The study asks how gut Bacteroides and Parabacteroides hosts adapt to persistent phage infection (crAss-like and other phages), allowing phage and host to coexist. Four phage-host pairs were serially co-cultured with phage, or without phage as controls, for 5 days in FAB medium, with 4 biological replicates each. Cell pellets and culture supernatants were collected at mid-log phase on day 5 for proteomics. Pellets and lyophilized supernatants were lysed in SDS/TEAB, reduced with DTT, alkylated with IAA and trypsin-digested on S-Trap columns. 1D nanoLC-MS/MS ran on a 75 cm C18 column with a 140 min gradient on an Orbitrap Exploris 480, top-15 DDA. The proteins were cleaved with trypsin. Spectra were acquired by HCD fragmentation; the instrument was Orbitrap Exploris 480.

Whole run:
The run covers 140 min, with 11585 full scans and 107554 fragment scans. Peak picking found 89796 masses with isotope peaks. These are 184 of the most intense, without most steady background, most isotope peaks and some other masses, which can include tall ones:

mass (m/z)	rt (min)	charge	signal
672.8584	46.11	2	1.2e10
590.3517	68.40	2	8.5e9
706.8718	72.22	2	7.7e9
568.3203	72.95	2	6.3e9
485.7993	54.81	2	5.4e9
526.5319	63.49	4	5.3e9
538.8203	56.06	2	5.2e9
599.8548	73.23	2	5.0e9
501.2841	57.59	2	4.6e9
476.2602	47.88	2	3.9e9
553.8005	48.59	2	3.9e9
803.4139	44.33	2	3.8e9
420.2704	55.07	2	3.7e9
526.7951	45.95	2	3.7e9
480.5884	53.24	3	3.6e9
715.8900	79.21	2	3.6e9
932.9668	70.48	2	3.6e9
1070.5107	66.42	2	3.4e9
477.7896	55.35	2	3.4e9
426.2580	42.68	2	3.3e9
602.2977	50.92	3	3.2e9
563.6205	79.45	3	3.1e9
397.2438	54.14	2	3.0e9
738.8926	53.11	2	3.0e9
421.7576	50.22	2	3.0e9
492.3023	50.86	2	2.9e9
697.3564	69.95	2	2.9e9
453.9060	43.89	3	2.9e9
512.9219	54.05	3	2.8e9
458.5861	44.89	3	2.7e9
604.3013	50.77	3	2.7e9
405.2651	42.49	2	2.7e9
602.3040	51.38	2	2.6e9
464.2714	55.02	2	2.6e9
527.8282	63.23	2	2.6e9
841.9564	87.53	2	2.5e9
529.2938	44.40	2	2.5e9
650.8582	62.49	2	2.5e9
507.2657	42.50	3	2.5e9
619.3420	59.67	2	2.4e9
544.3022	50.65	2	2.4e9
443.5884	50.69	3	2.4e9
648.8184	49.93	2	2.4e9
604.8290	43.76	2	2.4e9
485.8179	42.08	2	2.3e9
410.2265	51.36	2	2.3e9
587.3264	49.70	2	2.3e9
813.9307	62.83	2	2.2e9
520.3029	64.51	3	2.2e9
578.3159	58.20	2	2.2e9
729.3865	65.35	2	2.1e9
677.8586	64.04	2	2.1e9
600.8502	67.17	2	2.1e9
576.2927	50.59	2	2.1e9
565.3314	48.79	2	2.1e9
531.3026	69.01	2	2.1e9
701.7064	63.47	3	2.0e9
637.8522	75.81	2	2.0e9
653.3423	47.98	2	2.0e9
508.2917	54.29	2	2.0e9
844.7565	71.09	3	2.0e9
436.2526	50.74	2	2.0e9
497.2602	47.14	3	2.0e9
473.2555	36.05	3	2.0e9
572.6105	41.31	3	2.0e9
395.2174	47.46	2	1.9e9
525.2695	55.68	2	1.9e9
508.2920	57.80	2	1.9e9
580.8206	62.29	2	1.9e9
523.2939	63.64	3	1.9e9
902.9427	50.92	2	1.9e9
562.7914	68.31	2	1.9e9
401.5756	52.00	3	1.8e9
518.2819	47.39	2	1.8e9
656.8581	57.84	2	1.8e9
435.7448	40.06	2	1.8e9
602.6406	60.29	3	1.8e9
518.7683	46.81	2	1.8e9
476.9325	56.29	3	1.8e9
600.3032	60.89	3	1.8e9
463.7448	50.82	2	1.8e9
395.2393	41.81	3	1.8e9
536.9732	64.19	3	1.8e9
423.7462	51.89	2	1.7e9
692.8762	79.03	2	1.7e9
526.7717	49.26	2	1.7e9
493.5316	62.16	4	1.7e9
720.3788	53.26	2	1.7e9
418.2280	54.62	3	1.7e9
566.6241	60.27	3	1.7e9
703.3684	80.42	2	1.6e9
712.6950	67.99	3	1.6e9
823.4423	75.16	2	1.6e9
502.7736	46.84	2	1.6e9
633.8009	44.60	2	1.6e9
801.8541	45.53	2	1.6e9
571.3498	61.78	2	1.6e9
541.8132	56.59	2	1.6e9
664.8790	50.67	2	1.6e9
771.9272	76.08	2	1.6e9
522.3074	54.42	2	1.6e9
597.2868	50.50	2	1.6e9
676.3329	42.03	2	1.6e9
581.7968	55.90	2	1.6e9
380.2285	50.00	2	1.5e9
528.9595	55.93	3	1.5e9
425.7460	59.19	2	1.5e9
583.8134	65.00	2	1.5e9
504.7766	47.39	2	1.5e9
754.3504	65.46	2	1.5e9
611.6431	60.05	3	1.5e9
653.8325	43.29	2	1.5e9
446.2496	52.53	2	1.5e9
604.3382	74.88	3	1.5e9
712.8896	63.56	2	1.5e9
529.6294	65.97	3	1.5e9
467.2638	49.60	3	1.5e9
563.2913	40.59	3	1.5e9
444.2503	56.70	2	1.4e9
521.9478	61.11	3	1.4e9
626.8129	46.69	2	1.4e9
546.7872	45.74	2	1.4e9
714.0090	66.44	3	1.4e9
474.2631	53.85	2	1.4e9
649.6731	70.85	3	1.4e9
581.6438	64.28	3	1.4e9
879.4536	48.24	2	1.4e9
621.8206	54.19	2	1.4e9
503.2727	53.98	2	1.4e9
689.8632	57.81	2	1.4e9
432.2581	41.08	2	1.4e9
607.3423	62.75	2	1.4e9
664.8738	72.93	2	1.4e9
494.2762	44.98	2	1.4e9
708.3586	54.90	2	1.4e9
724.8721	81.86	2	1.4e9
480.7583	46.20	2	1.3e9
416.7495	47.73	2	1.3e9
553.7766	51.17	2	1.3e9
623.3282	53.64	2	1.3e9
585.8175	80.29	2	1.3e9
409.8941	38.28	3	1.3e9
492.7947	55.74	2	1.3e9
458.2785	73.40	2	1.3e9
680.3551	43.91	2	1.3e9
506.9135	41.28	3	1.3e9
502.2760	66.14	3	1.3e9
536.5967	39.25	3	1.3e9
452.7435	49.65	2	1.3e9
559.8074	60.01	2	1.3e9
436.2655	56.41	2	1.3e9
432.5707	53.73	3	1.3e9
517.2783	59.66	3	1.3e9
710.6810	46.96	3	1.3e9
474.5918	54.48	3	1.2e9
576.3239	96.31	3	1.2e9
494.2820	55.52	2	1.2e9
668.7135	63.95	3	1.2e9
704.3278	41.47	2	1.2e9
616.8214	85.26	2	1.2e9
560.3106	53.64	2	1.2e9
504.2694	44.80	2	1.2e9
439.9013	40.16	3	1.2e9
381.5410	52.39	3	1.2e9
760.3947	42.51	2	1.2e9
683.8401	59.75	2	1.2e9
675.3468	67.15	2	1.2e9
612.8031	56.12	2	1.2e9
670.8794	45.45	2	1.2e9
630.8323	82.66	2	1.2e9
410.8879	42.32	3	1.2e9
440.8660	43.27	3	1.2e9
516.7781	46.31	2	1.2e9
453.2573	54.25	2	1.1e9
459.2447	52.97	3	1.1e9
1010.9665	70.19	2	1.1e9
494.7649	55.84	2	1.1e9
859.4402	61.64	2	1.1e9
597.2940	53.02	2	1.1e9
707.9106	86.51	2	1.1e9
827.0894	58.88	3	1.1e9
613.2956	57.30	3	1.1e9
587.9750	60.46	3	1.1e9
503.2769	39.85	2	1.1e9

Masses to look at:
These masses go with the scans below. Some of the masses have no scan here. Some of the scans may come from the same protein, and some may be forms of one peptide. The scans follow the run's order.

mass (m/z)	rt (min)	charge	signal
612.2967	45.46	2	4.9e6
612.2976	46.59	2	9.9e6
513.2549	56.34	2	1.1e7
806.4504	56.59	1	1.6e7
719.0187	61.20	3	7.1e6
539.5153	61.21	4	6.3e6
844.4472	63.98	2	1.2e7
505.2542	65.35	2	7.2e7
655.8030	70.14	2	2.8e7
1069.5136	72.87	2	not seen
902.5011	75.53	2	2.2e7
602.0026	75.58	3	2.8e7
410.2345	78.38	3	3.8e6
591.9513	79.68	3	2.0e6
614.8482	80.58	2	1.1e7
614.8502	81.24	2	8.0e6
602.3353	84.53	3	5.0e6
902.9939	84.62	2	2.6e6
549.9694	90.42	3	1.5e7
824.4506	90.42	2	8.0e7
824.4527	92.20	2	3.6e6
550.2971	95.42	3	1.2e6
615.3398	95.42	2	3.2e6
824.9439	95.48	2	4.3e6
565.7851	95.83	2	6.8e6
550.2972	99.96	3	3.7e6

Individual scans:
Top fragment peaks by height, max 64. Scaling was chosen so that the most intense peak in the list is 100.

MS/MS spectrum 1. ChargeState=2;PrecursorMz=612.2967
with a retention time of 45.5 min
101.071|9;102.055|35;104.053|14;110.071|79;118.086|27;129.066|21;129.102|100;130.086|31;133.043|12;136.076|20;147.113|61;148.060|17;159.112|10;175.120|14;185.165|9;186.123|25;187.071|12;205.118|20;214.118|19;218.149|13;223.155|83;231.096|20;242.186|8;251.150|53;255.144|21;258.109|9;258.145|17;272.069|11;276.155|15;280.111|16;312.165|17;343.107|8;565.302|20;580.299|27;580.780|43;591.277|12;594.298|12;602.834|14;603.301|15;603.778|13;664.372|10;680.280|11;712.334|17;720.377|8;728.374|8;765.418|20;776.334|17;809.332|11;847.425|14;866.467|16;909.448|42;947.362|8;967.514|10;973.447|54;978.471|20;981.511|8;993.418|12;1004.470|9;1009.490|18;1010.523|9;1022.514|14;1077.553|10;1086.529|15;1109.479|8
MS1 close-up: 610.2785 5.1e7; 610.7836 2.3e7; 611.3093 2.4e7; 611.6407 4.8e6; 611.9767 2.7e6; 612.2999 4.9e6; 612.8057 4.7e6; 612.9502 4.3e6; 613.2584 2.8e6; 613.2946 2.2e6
Peak assignments:
y1-H2O: 129.102
a2: 223.155
immonium H: 110.071
y1: 147.113
y8: 973.447
b2: 251.150
y8-CH4SO: 909.448
y1-NH3: 130.086
parent-CH4SO^2+: 580.299
b5: 565.302
immonium Y: 136.076
y9: 1086.529
immonium M: 104.053
y2: 218.149
parent-NH3^2+: 603.778
b6: 728.374
Sequence: HITVNYM[+15.9949]MAK, tentative; or HITVNYMM[+15.9949]AK, tentative
Same sequence; the site is what is uncertain.
Protein: Tyrosine--tRNA ligase (tyrS, A0A415NBB0, Bacteroides intestinalis)
Probable co-eluting peptide: AGETTTVTAVM[+15.9949]K [z=2] - b2 129.066, b3 258.109, y6 664.372, y7 765.418, y8 866.467, y9 967.514

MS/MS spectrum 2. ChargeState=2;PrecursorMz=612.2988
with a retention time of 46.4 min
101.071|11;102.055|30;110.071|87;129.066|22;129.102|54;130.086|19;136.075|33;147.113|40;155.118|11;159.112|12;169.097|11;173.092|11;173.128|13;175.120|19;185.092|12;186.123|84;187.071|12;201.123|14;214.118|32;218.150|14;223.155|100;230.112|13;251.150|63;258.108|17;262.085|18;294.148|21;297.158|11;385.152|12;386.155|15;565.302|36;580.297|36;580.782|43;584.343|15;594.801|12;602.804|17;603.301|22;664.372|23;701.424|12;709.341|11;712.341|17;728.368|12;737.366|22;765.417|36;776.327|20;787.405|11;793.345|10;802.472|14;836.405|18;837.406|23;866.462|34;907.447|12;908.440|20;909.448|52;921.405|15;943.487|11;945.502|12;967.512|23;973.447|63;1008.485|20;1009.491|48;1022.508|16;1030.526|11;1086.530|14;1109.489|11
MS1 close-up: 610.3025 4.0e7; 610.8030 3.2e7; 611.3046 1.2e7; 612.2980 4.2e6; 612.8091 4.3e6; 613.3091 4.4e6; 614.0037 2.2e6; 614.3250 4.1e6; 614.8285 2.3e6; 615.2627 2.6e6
Peak assignments:
a2: 223.155
immonium H: 110.071
y8: 973.447
b2: 251.150
y1-H2O: 129.102
y8-CH4SO: 909.448
y1: 147.113
parent-CH4SO^2+: 580.297
immonium Y: 136.075
y1-NH3: 130.086
y9: 1086.530
y2: 218.150
y2-NH3: 201.123
b6: 728.368
Sequence: HITVNYM[+15.9949]MAK, tentative; or HITVNYMM[+15.9949]AK, tentative
Same sequence; the site is what is uncertain.
Protein: Tyrosine--tRNA ligase (tyrS, A0A415NBB0, Bacteroides intestinalis)
Probable co-eluting peptide: AGETTTVTAVM[+15.9949]K [z=2] - b2 129.066, b3 258.108, y2 294.148, y5 565.302, y6 664.372, y7 765.417, y8 866.462, y9 967.512

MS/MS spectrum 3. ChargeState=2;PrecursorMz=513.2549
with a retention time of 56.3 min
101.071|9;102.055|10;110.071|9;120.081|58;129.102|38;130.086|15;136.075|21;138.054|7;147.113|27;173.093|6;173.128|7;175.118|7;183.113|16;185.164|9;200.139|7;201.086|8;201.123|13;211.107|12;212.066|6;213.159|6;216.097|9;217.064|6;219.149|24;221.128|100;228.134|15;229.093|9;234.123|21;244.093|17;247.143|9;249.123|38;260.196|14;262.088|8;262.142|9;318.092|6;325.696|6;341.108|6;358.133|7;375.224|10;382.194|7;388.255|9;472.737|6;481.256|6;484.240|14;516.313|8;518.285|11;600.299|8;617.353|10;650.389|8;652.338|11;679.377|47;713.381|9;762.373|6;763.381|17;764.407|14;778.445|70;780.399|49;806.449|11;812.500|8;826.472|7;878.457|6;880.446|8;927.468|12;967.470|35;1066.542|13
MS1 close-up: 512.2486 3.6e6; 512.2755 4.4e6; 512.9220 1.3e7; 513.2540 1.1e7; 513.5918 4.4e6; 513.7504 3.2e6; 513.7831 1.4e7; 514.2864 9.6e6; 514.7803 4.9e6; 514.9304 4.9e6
Peak assignments:
immonium F: 120.081
y1-H2O: 129.102
y1: 147.113
y1-NH3: 130.086
y6: 764.407
y2: 260.196
y4: 518.285
immonium E: 102.055
y5: 617.353
b2: 262.088
parent-CH4SO^2+: 481.256
y7: 878.457
Sequence: M[+15.9949]NFVEELK, good
Protein: Tyrosine--tRNA ligase (tyrS, A0A415NBB0, Bacteroides intestinalis)
Probable co-eluting peptide: LNNEVSDDFKLDK [z=3] - b2 228.134, y2 262.142, y3 375.224, y5 650.389, y7 880.446, y8 967.470, y9 1066.542

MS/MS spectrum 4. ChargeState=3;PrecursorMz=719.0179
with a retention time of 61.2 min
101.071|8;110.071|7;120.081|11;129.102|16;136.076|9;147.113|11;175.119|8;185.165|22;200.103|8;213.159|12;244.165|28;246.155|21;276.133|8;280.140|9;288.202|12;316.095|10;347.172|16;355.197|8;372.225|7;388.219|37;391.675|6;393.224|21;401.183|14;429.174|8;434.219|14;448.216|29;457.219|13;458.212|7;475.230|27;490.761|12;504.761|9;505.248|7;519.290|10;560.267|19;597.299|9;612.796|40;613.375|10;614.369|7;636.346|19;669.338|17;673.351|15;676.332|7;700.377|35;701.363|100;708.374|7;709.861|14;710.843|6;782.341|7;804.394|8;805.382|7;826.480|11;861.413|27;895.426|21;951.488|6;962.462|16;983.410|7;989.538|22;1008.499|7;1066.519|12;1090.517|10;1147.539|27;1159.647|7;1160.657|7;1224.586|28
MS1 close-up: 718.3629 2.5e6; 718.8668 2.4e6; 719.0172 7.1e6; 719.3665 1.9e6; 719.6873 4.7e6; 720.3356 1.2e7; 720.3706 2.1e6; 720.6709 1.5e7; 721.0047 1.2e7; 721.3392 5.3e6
Peak assignments:
y4: 388.219
b8^2+: 448.216
y9: 861.413
y13: 1147.539
b8: 895.426
y6: 560.267
y1-H2O: 129.102
y10: 962.462
y7: 673.351
y1: 147.113
y12: 1090.517
b12^2+: 597.299
b9^2+: 504.761
y8: 804.394
b7: 782.341
immonium H: 110.071
b14^2+: 676.332
b7^2+: 391.675
Sequence: C[+57.0215]GHKPMALIGGATGMIGDPSGK, firm
Protein: Tyrosine--tRNA ligase (tyrS, A0A415NBB0, Bacteroides intestinalis)

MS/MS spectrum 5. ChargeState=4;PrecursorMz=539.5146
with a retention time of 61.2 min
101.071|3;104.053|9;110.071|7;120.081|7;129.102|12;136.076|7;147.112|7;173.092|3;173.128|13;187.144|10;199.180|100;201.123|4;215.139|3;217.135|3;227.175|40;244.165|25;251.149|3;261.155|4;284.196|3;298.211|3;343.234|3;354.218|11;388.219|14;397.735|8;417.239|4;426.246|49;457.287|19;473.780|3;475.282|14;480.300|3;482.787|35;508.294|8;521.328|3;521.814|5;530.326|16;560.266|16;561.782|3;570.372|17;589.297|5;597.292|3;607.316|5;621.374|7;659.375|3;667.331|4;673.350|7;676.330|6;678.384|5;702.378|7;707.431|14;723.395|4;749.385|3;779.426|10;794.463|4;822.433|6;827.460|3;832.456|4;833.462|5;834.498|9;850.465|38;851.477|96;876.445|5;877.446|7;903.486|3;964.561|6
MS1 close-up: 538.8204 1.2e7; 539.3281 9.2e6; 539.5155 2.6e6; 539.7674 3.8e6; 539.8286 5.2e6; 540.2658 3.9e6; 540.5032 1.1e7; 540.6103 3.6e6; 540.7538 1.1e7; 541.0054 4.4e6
The same neutral mass as scan 4, in a different charge state and at about the same time. Recurring here: scan 4's b12^2+, b14^2+, y1, y4, y6 and y7.
Peak assignments:
y6: 560.266
y4: 388.219
y1-H2O: 129.102
immonium M: 104.053
immonium H: 110.071
y1: 147.112
y7: 673.350
b14^2+: 676.330
b14-H2O^2+: 667.331
b11^2+: 561.782
b12^2+: 597.292
Sequence: C[+57.0215]GHKPMALIGGATGMIGDPSGK, good
Protein: Tyrosine--tRNA ligase (tyrS, A0A415NBB0, Bacteroides intestinalis)
Probable co-eluting peptide: LIATATYVPK [z=2] - b2 227.175, y2 244.165, b3 298.211, y3 343.234, y6 678.384, y7 779.426, y8 850.465

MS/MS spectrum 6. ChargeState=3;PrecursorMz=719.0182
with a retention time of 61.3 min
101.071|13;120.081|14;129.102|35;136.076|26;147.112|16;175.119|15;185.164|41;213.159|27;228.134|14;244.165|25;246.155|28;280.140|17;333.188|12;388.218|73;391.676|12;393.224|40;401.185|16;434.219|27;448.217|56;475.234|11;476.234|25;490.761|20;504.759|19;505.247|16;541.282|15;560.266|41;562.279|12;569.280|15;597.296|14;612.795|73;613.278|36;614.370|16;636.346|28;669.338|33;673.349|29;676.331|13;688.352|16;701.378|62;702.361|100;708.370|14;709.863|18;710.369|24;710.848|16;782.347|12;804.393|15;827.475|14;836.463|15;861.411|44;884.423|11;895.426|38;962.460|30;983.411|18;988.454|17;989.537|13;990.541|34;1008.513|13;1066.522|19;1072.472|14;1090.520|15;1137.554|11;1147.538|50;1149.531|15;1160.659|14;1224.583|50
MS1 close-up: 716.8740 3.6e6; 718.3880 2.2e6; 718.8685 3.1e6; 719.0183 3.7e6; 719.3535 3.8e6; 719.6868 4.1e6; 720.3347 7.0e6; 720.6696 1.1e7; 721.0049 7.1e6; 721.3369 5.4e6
The same precursor as scan 4 and at about the same time. Recurring here: scan 4's y4, y6, y7, y8, y9, y10, y12 and y13.
Peak assignments:
y4: 388.218
b8^2+: 448.217
y13: 1147.538
y9: 861.411
y6: 560.266
b8: 895.426
y1-H2O: 129.102
y10: 962.460
y7: 673.349
b9^2+: 504.759
y1: 147.112
y12: 1090.520
y8: 804.393
b12^2+: 597.296
internal IGG: 228.134
b14^2+: 676.331
b9: 1008.513
b7^2+: 391.676
b7: 782.347
b18^2+: 884.423
Sequence: C[+57.0215]GHKPMALIGGATGMIGDPSGK, firm
Protein: Tyrosine--tRNA ligase (tyrS, A0A415NBB0, Bacteroides intestinalis)

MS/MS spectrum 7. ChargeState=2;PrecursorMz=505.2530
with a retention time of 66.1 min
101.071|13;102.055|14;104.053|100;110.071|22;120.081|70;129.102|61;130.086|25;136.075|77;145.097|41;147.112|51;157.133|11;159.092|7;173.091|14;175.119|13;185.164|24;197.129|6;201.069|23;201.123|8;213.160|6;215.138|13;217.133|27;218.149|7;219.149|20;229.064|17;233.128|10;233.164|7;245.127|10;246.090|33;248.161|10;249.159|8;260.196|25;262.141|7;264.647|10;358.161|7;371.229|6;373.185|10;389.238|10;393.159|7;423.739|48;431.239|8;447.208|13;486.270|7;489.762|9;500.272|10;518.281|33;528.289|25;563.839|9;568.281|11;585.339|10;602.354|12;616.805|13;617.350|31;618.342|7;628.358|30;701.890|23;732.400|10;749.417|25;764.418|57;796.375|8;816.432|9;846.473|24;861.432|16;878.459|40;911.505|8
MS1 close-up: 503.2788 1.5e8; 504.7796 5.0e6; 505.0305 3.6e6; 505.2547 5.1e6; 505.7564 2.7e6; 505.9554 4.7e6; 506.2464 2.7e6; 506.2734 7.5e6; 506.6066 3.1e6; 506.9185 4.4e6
Relative to scan 3, this peptide measures about 16.00 Da lighter. Shared peaks include scan 3's y1, y2, y4, y5, y6 and y7. Shifted by that mass: that scan's b2 to 246.090.
Peak assignments:
immonium M: 104.053
immonium F: 120.081
y1-H2O: 129.102
y6: 764.418
y1: 147.112
y7: 878.459
b2: 246.090
y4: 518.281
y5: 617.350
y2: 260.196
y1-NH3: 130.086
b2-NH3: 229.064
y7-NH3: 861.432
immonium E: 102.055
y4-H2O: 500.272
y3: 389.238
b3: 393.159
internal VEE: 358.161
y3-H2O: 371.229
Sequence: MNFVEELK, firm
Protein: Tyrosine--tRNA ligase (tyrS, A0A415NBB0, Bacteroides intestinalis)

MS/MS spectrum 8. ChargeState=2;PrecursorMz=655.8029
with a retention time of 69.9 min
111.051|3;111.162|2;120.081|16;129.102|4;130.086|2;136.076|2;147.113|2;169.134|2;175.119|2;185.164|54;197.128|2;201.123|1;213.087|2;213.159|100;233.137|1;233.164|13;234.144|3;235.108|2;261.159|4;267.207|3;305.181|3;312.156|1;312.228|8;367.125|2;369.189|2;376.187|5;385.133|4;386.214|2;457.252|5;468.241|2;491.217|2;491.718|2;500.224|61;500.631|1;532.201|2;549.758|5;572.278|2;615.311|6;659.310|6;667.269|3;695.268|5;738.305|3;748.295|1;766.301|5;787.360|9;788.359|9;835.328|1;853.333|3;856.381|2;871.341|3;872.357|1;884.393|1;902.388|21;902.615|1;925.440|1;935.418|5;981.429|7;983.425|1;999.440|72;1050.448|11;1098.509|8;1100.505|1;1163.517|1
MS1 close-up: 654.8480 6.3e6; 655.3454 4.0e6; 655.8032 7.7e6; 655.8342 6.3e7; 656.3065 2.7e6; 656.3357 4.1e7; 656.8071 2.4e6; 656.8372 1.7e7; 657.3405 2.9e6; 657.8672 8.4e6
Peak assignments:
immonium F: 120.081
a2: 233.164
y9: 1050.448
y7: 788.359
y6: 659.310
b3: 376.187
y8: 935.418
y4: 457.252
b2: 261.159
y3: 386.214
y1: 175.119
y5: 572.278
y3-NH3: 369.189
y10: 1163.517
Sequence: FLDFESDAPNR, firm
Protein: Tyrosine--tRNA ligase (tyrS, A0A415NBB0, Bacteroides intestinalis)

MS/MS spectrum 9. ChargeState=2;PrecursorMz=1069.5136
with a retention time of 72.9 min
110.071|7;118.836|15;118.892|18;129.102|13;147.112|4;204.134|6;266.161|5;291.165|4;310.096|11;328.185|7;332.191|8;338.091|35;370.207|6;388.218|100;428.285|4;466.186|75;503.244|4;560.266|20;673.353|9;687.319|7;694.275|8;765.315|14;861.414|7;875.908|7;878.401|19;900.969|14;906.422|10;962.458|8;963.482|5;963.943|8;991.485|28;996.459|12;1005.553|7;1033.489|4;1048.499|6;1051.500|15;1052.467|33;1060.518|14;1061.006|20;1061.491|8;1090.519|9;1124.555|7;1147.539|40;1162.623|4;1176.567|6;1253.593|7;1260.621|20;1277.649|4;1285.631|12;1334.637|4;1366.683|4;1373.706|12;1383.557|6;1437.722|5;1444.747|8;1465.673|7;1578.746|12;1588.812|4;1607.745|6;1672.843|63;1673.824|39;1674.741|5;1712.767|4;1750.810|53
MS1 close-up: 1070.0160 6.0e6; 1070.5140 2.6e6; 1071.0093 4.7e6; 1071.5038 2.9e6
Relative to scan 5, the neutral mass is about 17.02 Da lighter. The peaks in common include that scan's y1, y4, y6 and y7.
Peak assignments:
y4: 388.218
b4: 466.186
y18: 1672.843
b18: 1750.810
y13: 1147.539
b3: 338.091
b9: 991.485
y6: 560.266
y14: 1260.621
parent-NH3^2+: 1061.006
b8: 878.401
y19^2+: 900.969
b7: 765.315
y1-H2O: 129.102
b21^2+: 996.459
b16: 1578.746
y15: 1373.706
a3: 310.096
y7: 673.353
y12: 1090.519
y16: 1444.747
y10: 962.458
b6: 694.275
y9: 861.414
b18^2+: 875.908
b15: 1465.673
immonium H: 110.071
y2: 204.134
b12: 1176.567
b10: 1048.499
y4-H2O: 370.207
internal HK: 266.161
a9: 963.482
y5: 503.244
y3: 291.165
b14: 1334.637
y1: 147.112
y11: 1033.489
Sequence: C[+39.9949]GHKPMALIGGATGMIGDPSGK, fair
Protein: Tyrosine--tRNA ligase (tyrS, A0A415NBB0, Bacteroides intestinalis), if the peptide is right

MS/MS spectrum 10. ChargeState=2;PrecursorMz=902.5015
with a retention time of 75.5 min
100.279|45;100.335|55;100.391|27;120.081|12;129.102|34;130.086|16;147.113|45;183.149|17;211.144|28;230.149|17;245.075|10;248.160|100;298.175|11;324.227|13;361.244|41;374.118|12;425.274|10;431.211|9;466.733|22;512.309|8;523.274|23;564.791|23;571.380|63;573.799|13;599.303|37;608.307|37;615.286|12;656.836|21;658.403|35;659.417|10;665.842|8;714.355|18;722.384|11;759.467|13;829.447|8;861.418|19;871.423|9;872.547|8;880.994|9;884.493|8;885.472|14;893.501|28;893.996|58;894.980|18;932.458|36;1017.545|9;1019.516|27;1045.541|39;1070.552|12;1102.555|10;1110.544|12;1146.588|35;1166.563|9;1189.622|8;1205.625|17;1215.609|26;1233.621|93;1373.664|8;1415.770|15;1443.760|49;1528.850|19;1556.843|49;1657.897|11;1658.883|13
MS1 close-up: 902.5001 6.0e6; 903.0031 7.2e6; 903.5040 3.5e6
Peak assignments:
y2: 248.160
b12: 1233.621
y5: 571.380
parent-NH3^2+: 893.996
b14: 1443.760
b15: 1556.843
y1: 147.113
y3: 361.244
b10: 1045.541
b12-H2O^2+: 608.307
b9: 932.458
b11: 1146.588
y1-H2O: 129.102
internal PL: 211.144
parent-H2O^2+: 893.501
b12-H2O: 1215.609
b11-H2O^2+: 564.791
b10^2+: 523.274
b9^2+: 466.733
b13-H2O^2+: 656.836
b8: 861.418
y15-H2O: 1528.850
b7: 714.355
internal PL-CO: 183.149
y2-H2O: 230.149
a12: 1205.625
y1-NH3: 130.086
y14-NH3: 1415.770
y7: 759.467
internal PLI: 324.227
b11^2+: 573.799
immonium F: 120.081
b6: 615.286
b14^2+: 722.384
internal SPL: 298.175
b16: 1657.897
internal PLIT: 425.274
b8^2+: 431.211
a10: 1017.545
y8: 872.547
b16^2+: 829.447
b13^2+: 665.842
Sequence: RTNGGEVFALTSPLITK, firm
Protein: Tyrosine--tRNA ligase (tyrS, A0A415NBB0, Bacteroides intestinalis)

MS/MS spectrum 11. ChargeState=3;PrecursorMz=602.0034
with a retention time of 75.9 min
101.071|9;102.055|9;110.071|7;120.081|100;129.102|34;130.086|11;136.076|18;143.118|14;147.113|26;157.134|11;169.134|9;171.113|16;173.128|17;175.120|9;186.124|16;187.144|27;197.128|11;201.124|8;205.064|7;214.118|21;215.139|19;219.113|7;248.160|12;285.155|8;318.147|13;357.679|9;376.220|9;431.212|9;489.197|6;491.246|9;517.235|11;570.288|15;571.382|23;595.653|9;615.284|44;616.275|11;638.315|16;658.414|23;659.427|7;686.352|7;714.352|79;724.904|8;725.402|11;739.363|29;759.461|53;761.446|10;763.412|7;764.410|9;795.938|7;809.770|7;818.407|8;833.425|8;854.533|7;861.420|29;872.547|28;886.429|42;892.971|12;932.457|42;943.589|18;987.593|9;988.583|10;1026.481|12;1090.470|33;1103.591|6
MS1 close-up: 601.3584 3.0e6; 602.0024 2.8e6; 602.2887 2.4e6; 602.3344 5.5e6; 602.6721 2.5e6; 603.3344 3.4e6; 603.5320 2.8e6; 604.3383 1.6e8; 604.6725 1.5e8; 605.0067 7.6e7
The same neutral mass as scan 10, at another charge and at about the same time. Shared peaks include scan 10's b8, b8^2+, b9, y1, y2, y5, y7 and y8.
Peak assignments:
immonium F: 120.081
b7: 714.352
y7: 759.461
b6: 615.284
b9: 932.457
y1-H2O: 129.102
b8: 861.420
y8: 872.547
internal LT-CO: 187.144
y1: 147.113
y6: 658.414
y5: 571.382
internal LT: 215.139
y9: 943.589
y2: 248.160
y1-NH3: 130.086
internal LT-H2O: 197.128
b7^2+: 357.679
b8^2+: 431.212
immonium E: 102.055
a8: 833.425
y8-H2O: 854.533
internal FA: 219.113
Sequence: RTNGGEVFALTSPLITK, firm
Protein: Tyrosine--tRNA ligase (tyrS, A0A415NBB0, Bacteroides intestinalis)
Probable co-eluting peptide: IGM[+15.9949]FTFDTQK [z=2] - b2 171.113, b3 318.147, y3 376.220, y4 491.246, y5 638.315, y6 739.363, y7 886.429

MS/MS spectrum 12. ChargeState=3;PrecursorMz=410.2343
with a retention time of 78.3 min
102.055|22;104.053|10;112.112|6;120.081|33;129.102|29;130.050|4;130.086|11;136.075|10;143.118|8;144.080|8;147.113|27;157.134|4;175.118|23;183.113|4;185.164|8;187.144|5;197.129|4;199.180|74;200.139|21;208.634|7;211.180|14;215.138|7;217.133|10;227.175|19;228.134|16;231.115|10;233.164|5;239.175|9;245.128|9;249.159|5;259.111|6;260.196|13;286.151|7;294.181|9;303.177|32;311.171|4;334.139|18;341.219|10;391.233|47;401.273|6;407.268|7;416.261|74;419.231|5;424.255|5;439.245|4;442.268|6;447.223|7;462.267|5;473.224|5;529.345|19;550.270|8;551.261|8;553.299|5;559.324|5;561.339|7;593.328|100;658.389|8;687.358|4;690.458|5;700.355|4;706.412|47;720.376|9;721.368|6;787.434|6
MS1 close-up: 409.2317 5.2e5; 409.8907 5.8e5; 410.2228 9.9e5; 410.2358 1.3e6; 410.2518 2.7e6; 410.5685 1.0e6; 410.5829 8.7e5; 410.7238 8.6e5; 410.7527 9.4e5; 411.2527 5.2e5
Peak assignments:
y3: 416.261
y2: 303.177
y1: 175.118
immonium E: 102.055
a2: 200.139
y4: 529.345
b2: 228.134
b3: 341.219
y5: 658.389
y2-NH3: 286.151
y3^2+: 208.634
y6: 787.434
b4: 442.268
b4-H2O: 424.255
b5-H2O: 553.299
internal LTEE: 473.224
b6: 700.355
Sequence: NLLTEEILQR, firm
Protein: Tyrosine--tRNA ligase (tyrS, A0A415NBB0, Bacteroides intestinalis)

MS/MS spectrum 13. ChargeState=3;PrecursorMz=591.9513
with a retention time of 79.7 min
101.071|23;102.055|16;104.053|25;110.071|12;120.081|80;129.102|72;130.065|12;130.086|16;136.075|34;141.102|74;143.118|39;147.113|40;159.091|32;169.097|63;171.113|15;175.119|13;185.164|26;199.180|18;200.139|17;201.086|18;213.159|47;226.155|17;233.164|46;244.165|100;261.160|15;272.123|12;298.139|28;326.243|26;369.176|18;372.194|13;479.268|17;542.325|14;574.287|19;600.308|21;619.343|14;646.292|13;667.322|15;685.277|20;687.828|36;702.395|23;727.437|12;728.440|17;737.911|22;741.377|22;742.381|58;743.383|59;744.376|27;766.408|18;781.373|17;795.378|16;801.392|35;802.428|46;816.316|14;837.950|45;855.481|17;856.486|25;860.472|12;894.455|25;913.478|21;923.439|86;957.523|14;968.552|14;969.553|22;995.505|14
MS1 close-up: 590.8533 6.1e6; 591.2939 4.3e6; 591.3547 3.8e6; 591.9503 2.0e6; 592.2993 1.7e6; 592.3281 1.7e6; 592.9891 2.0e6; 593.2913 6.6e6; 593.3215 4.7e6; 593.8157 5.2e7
Peak assignments:
y1-H2O: 129.102
y1: 147.113
immonium M: 104.053
y6: 702.395
b6: 685.277
y2-H2O: 200.139
y9^2+: 479.268
y1-NH3: 130.086
immonium E: 102.055
b7: 816.316
y9: 957.523
y8: 860.472
immonium H: 110.071
Sequence: GMLHDMMPGTEELLAK as its M+1 isotope, good
Protein: Tyrosine--tRNA ligase (tyrS, A0A415NBB0, Bacteroides intestinalis)

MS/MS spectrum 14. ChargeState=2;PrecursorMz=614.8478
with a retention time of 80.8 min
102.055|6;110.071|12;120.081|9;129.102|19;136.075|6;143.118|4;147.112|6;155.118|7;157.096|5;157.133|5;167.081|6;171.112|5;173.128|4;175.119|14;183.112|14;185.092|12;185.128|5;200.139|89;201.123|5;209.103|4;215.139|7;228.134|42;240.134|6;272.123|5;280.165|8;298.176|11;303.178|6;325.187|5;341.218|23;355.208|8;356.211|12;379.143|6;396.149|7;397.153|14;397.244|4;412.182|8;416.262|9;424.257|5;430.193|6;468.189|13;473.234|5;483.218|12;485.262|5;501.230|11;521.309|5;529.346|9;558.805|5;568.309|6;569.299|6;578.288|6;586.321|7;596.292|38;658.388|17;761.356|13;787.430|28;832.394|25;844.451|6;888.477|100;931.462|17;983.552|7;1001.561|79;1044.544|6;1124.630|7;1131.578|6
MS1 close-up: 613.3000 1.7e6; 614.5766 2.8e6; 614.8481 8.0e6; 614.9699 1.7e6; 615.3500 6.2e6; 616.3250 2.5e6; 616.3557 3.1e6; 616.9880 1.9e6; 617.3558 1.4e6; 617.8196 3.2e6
Same neutral mass as scan 12, in a different charge state, but 2 min later. Recurring here: scan 12's b2, b3, y1, y2, y3, y4, y5 and y6.
Peak assignments:
y7: 888.477
a2: 200.139
y8: 1001.561
b2: 228.134
y6: 787.430
b3: 341.218
y5: 658.388
y1: 175.119
y4: 529.346
y3: 416.262
internal LT: 215.139
y8-H2O: 983.552
y2: 303.178
immonium E: 102.055
b4-H2O: 424.257
internal EEIL: 485.262
Sequence: NLLTEEILQR, firm
Protein: Tyrosine--tRNA ligase (tyrS, A0A415NBB0, Bacteroides intestinalis)

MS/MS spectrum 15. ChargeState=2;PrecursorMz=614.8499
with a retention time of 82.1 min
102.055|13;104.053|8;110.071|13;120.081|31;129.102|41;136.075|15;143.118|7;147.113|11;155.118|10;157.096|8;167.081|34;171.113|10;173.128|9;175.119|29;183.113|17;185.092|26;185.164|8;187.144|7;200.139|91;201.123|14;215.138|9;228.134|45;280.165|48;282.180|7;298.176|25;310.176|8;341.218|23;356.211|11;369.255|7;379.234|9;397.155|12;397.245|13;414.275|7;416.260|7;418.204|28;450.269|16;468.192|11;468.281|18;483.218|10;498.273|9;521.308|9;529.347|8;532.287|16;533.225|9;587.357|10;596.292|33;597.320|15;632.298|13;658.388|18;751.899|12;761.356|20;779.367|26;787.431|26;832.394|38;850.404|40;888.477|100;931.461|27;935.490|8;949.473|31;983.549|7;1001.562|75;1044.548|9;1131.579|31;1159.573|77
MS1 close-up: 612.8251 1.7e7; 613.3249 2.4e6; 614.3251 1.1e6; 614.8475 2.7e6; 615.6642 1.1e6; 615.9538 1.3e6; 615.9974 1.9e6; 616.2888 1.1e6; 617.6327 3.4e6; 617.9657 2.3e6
The same neutral mass as scan 12, in a different charge state, but 4 min later. Recurring here: that scan's b2, b3, y1, y3, y4, y5 and y6.
Peak assignments:
y7: 888.477
a2: 200.139
y8: 1001.562
b2: 228.134
y1: 175.119
y6: 787.431
b3: 341.218
y5: 658.388
immonium E: 102.055
y4: 529.347
y3: 416.260
y8-H2O: 983.549
Sequence: NLLTEEILQR, firm
Protein: Tyrosine--tRNA ligase (tyrS, A0A415NBB0, Bacteroides intestinalis)

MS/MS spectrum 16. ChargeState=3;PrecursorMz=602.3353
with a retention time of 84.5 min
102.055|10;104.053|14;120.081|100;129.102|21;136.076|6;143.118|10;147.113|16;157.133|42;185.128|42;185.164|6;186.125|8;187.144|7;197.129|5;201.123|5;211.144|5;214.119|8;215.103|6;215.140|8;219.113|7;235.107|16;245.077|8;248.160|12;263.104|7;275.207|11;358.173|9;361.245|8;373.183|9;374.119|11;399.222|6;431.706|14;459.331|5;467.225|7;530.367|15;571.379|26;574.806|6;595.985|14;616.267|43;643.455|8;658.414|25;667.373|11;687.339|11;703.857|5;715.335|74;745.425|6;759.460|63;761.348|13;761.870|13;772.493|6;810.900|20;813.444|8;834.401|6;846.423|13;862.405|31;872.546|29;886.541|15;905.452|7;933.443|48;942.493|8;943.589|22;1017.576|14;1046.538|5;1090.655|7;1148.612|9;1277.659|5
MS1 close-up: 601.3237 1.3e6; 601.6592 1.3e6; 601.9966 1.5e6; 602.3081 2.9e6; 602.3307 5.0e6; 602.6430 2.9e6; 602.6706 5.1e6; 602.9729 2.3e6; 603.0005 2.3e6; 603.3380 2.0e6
Compared with scan 10, this peptide measures about 1.00 Da heavier. The peaks in common include scan 10's y1, y2, y3, y5, y7 and y8. Shifted by that mass, divided by the ion's charge: that scan's b6 to 616.267, b7 to 715.335, b8 to 862.405, b8^2+ to 431.706, b9 to 933.443.
Peak assignments:
immonium F: 120.081
b7: 715.335
y7: 759.460
b9: 933.443
b6: 616.267
internal AL-CO: 157.133
internal AL: 185.128
b8: 862.405
y8: 872.546
y5: 571.379
y6: 658.414
y9: 943.589
y1-H2O: 129.102
y1: 147.113
b8^2+: 431.706
y2: 248.160
a7: 687.339
immonium E: 102.055
b3: 373.183
b7^2+: 358.173
y3: 361.245
internal LT: 215.140
b9^2+: 467.225
a9: 905.452
y10: 1090.655
internal FA: 219.113
internal LT-CO: 187.144
internal LTSP: 399.222
internal PL: 211.144
internal LT-H2O: 197.129
Sequence: RTN[+0.9840]GGEVFALTSPLITK, good
Protein: Tyrosine--tRNA ligase (tyrS, A0A415NBB0, Bacteroides intestinalis)

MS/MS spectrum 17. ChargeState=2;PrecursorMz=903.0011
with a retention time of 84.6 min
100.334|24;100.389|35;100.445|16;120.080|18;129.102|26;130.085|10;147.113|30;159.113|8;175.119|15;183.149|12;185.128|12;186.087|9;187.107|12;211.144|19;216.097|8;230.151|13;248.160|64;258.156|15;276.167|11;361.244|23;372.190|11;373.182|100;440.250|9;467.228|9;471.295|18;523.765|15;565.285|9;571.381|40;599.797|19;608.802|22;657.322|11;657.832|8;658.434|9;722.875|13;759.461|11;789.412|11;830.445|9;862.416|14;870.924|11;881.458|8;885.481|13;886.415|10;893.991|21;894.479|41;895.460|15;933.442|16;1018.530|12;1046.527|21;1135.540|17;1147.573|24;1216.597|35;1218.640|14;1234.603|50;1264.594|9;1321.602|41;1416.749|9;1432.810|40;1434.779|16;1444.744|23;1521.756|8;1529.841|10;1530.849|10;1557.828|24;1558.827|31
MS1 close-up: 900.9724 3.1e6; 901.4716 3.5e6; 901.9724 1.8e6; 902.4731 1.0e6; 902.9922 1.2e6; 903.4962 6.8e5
Same neutral mass as scan 16, at another charge and at about the same time. Shared peaks include scan 16's b3, b9, b9^2+, y1, y2, y3, y5 and y7.
Peak assignments:
b3: 373.182
y2: 248.160
b12: 1234.603
parent-NH3^2+: 894.479
y14: 1432.810
y5: 571.381
b12-H2O: 1216.597
b15 isotope: 1558.827
y1: 147.113
y1-H2O: 129.102
b15: 1557.828
b11: 1147.573
b14: 1444.744
y3: 361.244
b12-H2O^2+: 608.802
b10: 1046.527
parent-H2O^2+: 893.991
internal PL: 211.144
immonium F: 120.080
b9: 933.442
b10^2+: 523.765
b2: 258.156
y2-H2O: 230.151
b14^2+: 722.875
internal AL: 185.128
internal PL-CO: 183.149
a10: 1018.530
b13-H2O^2+: 657.322
y7: 759.461
y1-NH3: 130.085
a15 isotope: 1530.849
a15: 1529.841
b11-H2O^2+: 565.285
a14: 1416.749
b9^2+: 467.228
Sequence: RTN[+0.9840]GGEVFALTSPLITK, good
Protein: Tyrosine--tRNA ligase (tyrS, A0A415NBB0, Bacteroides intestinalis)

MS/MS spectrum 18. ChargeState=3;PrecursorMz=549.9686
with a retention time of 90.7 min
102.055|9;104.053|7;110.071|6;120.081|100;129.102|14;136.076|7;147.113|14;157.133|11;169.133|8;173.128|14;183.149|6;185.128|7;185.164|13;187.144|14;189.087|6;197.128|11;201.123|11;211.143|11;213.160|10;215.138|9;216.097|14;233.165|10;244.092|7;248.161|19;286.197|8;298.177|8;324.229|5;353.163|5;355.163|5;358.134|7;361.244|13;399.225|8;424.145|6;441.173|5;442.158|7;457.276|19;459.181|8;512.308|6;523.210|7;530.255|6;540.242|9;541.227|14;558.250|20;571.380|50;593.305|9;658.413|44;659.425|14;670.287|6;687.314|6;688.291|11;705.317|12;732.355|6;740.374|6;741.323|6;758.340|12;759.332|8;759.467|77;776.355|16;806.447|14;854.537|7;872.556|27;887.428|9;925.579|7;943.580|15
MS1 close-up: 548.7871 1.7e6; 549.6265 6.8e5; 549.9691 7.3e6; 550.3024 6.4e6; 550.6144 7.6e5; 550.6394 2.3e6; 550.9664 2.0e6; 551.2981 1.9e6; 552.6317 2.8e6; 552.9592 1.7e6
Against scan 11, the neutral mass is about 156.10 Da lighter. The peaks in common include that scan's y1, y2, y5, y6, y7 and y9. Shifted by that mass: scan 11's b6 to 459.181 (b5 here), b7 to 558.250 (b6 here), b8 to 705.317 (b7 here), b9 to 776.355 (b8 here).
Peak assignments:
immonium F: 120.081
y7: 759.467
y5: 571.380
y6: 658.413
b6: 558.250
y2: 248.161
b8: 776.355
y9: 943.580
y1-H2O: 129.102
y1: 147.113
internal LT-CO: 187.144
b6-NH3: 541.227
b2: 216.097
y3: 361.244
b7: 705.317
b8-H2O: 758.340
b7-NH3: 688.291
internal LT-H2O: 197.128
internal AL-CO: 157.133
internal PL: 211.143
b6-H2O: 540.242
immonium E: 102.055
internal LT: 215.138
b8-NH3: 759.332
internal LTSP: 399.225
y5^2+: 286.197
b5: 459.181
internal SPL: 298.177
internal GGE: 244.092
internal AL: 185.128
internal NGGE: 358.134
y8-H2O: 854.537
b5-NH3: 442.158
y9-H2O: 925.579
internal PL-CO: 183.149
b7-H2O: 687.314
internal TS: 189.087
a6: 530.255
internal PLI: 324.229
b5-H2O: 441.173
Sequence: TNGGEVFALTSPLITK, firm
Protein: Tyrosine--tRNA ligase (tyrS, A0A415NBB0, Bacteroides intestinalis)

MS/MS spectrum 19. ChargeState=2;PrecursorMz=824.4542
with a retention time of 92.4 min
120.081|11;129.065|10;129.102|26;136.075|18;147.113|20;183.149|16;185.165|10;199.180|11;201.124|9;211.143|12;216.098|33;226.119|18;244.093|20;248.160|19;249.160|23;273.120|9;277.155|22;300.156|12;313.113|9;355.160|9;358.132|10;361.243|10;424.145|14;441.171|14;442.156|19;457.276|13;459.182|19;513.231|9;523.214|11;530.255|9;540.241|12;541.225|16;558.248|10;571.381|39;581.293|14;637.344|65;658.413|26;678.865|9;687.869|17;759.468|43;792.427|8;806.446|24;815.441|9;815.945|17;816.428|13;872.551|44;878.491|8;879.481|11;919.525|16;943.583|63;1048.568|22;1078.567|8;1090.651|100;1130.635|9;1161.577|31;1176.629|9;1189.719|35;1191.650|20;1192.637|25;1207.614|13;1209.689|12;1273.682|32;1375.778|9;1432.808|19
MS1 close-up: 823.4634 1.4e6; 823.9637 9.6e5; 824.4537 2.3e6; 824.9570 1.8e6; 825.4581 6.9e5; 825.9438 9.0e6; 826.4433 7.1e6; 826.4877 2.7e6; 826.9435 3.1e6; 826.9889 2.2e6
The same neutral mass as scan 18, at another charge, but 2 min later. Shared peaks include scan 18's b6, y1, y2, y3, y5, y6, y7 and y9.
Peak assignments:
y10: 1090.651
y9: 943.583
y8: 872.551
y7: 759.468
y5: 571.381
y11: 1189.719
b2: 216.098
y6: 658.413
y1-H2O: 129.102
y1: 147.113
internal GGE: 244.093
b5: 459.182
y14: 1432.808
y2: 248.160
b5-NH3: 442.156
parent-NH3^2+: 815.945
b6-NH3: 541.225
internal PL-CO: 183.149
b5-H2O: 441.171
internal PL: 211.143
b6-H2O: 540.241
immonium F: 120.081
b6: 558.248
y3: 361.243
y13: 1375.778
b4-NH3: 313.113
parent-H2O^2+: 815.441
b3: 273.120
a6: 530.255
Sequence: TNGGEVFALTSPLITK, firm
Protein: Tyrosine--tRNA ligase (tyrS, A0A415NBB0, Bacteroides intestinalis)

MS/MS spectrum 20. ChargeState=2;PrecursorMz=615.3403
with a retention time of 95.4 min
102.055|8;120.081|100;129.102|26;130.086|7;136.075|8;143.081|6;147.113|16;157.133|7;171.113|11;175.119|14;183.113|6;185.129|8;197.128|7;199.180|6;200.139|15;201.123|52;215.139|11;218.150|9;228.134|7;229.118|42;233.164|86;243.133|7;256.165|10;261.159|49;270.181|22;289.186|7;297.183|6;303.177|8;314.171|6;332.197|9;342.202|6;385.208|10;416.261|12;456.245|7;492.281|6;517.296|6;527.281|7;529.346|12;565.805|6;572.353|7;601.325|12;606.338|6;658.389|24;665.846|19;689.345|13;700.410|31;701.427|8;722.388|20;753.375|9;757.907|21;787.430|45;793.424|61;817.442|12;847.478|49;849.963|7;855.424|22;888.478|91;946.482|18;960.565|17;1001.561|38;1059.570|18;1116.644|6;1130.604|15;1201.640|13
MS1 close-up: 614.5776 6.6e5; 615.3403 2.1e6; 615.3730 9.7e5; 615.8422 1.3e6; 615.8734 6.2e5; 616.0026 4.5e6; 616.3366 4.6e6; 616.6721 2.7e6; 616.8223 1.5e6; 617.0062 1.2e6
Against scan 15, the neutral mass is about 0.98 Da heavier. Shared peaks include scan 15's y1, y3, y4, y5, y6, y7 and y8. Moved by the same mass: that scan's b2 to 229.118, b3 to 342.202.
Peak assignments:
y7: 888.478
a2: 201.123
y6: 787.430
b2: 229.118
y8: 1001.561
y5: 658.389
y1: 175.119
y4: 529.346
y3: 416.261
y2: 303.177
immonium E: 102.055
y8-H2O^2+: 492.281
parent-H2O^2+: 606.338
b3: 342.202
Sequence: N[+0.9840]LLTEEILQR, good
Protein: Tyrosine--tRNA ligase (tyrS, A0A415NBB0, Bacteroides intestinalis)

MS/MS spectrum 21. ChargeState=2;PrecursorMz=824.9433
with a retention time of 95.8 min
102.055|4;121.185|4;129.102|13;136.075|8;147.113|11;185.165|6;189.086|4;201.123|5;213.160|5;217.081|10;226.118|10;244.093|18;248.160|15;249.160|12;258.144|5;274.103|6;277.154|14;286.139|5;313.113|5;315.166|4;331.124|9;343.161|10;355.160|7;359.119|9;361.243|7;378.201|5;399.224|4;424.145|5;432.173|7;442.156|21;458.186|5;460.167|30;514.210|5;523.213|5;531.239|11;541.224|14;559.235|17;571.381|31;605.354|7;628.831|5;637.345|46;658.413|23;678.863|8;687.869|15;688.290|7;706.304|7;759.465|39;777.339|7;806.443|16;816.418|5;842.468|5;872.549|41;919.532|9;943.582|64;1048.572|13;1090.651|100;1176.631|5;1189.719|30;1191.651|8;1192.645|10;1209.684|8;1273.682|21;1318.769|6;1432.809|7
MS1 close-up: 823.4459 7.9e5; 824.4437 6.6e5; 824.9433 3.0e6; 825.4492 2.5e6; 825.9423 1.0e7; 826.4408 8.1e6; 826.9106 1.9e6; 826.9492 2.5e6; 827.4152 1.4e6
Against scan 19, the neutral mass is about 0.98 Da heavier. Shared peaks include that scan's y5, y6, y7, y8, y9, y10, y11 and y14. Moved by the same mass: that scan's b2 to 217.081, b3 to 274.103, b5 to 460.167, b6 to 559.235.
Peak assignments:
y10: 1090.651
y9: 943.582
y8: 872.549
y7: 759.465
y5: 571.381
y11: 1189.719
b5: 460.167
y6: 658.413
b5-H2O: 442.156
internal GGE: 244.093
b6: 559.235
y2: 248.160
b6-H2O: 541.224
y1-H2O: 129.102
a6: 531.239
y1: 147.113
b2: 217.081
internal GGEV: 343.161
b4: 331.124
internal N[+0.9840]GGE: 359.119
b7: 706.304
b8: 777.339
y3: 361.243
a5: 432.173
b7-H2O: 688.290
y14: 1432.809
y12: 1318.769
b3: 274.103
internal GEV: 286.139
b4-H2O: 313.113
a2: 189.086
internal LTSP: 399.224
immonium E: 102.055
Sequence: TN[+0.9840]GGEVFALTSPLITK, firm
Protein: Tyrosine--tRNA ligase (tyrS, A0A415NBB0, Bacteroides intestinalis)

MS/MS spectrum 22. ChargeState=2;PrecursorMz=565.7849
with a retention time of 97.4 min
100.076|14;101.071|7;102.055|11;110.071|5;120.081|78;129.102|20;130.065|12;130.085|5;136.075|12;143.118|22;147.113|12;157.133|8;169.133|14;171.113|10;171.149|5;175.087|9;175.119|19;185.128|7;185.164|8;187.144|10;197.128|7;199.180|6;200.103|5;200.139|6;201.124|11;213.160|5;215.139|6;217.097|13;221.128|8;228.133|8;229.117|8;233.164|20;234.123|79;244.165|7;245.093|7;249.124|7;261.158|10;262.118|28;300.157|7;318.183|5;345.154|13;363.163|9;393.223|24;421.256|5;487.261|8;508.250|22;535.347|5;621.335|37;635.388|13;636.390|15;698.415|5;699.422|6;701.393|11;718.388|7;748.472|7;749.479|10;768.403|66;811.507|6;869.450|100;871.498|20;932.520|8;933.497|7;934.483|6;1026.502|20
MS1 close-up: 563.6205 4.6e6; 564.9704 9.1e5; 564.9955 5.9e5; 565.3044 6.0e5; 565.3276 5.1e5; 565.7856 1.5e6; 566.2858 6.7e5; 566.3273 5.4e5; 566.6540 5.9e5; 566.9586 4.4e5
Peak assignments:
y7: 869.450
a2: 234.123
immonium F: 120.081
y6: 768.403
y5: 621.335
b2: 262.118
y3: 393.223
y4: 508.250
internal FL-CO: 233.164
y1: 175.119
b3-H2O: 345.154
internal LD-CO: 201.124
internal FL: 261.158
b3: 363.163
internal FT-CO: 221.128
internal LD: 229.117
b2-NH3: 245.093
internal FT: 249.124
Sequence: NFTFLDFAR, firm
Protein: Tyrosine--tRNA ligase (tyrS, A0A415NBB0, Bacteroides intestinalis)

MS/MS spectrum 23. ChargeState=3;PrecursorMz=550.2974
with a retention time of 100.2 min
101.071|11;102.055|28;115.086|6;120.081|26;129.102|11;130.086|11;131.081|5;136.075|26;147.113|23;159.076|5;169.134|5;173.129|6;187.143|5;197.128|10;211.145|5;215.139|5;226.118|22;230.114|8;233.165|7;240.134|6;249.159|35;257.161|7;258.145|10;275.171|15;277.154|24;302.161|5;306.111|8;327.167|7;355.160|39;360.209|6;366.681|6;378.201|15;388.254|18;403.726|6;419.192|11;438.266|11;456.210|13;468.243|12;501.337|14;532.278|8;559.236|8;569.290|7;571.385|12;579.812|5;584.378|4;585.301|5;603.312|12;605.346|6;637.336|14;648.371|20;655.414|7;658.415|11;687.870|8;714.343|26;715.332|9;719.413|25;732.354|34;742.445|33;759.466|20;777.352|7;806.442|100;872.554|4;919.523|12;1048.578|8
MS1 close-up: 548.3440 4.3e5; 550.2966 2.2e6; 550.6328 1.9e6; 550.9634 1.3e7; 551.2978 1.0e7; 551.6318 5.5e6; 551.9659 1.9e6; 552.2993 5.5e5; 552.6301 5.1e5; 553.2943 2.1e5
The same neutral mass as scan 21, in a different charge state, but 4 min later. Shared peaks include that scan's b6, b8, y1, y5, y6, y7 and y8.
Peak assignments:
y7-NH3: 742.445
immonium E: 102.055
immonium F: 120.081
y1: 147.113
y7: 759.466
y5: 571.385
y1-H2O: 129.102
y6: 658.415
y1-NH3: 130.086
b6: 559.236
b8: 777.352
y8: 872.554
Sequence: TN[+0.9840]GGEVFALTSPLITK, good
Protein: Tyrosine--tRNA ligase (tyrS, A0A415NBB0, Bacteroides intestinalis)

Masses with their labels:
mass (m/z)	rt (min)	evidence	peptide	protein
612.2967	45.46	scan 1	HITVNYM[+15.9949]MAK (site uncertain)	tyrS
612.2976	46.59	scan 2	HITVNYM[+15.9949]MAK (site uncertain)	tyrS
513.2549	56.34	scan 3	M[+15.9949]NFVEELK	tyrS
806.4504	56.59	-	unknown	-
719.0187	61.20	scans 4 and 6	C[+57.0215]GHKPMALIGGATGMIGDPSGK	tyrS
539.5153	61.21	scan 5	C[+57.0215]GHKPMALIGGATGMIGDPSGK	tyrS
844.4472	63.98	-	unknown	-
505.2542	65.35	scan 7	MNFVEELK	tyrS
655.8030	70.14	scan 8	FLDFESDAPNR	tyrS
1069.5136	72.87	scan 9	C[+39.9949]GHKPMALIGGATGMIGDPSGK (uncertain)	tyrS, if the peptide is right
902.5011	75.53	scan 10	RTNGGEVFALTSPLITK	tyrS
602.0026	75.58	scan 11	RTNGGEVFALTSPLITK	tyrS
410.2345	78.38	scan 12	NLLTEEILQR	tyrS
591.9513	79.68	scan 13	GMLHDMMPGTEELLAK as its M+1 isotope	tyrS
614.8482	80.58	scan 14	NLLTEEILQR	tyrS
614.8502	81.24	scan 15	NLLTEEILQR	tyrS
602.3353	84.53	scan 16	RTN[+0.9840]GGEVFALTSPLITK	tyrS
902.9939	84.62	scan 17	RTN[+0.9840]GGEVFALTSPLITK	tyrS
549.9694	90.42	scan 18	TNGGEVFALTSPLITK	tyrS
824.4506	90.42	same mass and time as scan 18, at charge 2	TNGGEVFALTSPLITK	tyrS
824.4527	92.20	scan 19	TNGGEVFALTSPLITK	tyrS
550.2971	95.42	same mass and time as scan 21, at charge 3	TN[+0.9840]GGEVFALTSPLITK	tyrS
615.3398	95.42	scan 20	N[+0.9840]LLTEEILQR	tyrS
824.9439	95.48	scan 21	TN[+0.9840]GGEVFALTSPLITK	tyrS
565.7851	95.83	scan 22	NFTFLDFAR	tyrS
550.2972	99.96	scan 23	TN[+0.9840]GGEVFALTSPLITK	tyrS

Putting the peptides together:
- Scans 1, 2, 3, 4, 5, 6, 7, 8, 10, 11, 12, 13, 14, 15, 16, 17, 18, 19, 20, 21, 22 and 23: 9 peptides of Tyrosine--tRNA ligase (tyrS, A0A415NBB0, Bacteroides intestinalis). These scans cover residues 1-8, 11-26, 59-80, 85-94, 106-116, 128-136, 141-150 and 211-227 of its 430 residues. Scan 9 may belong here too.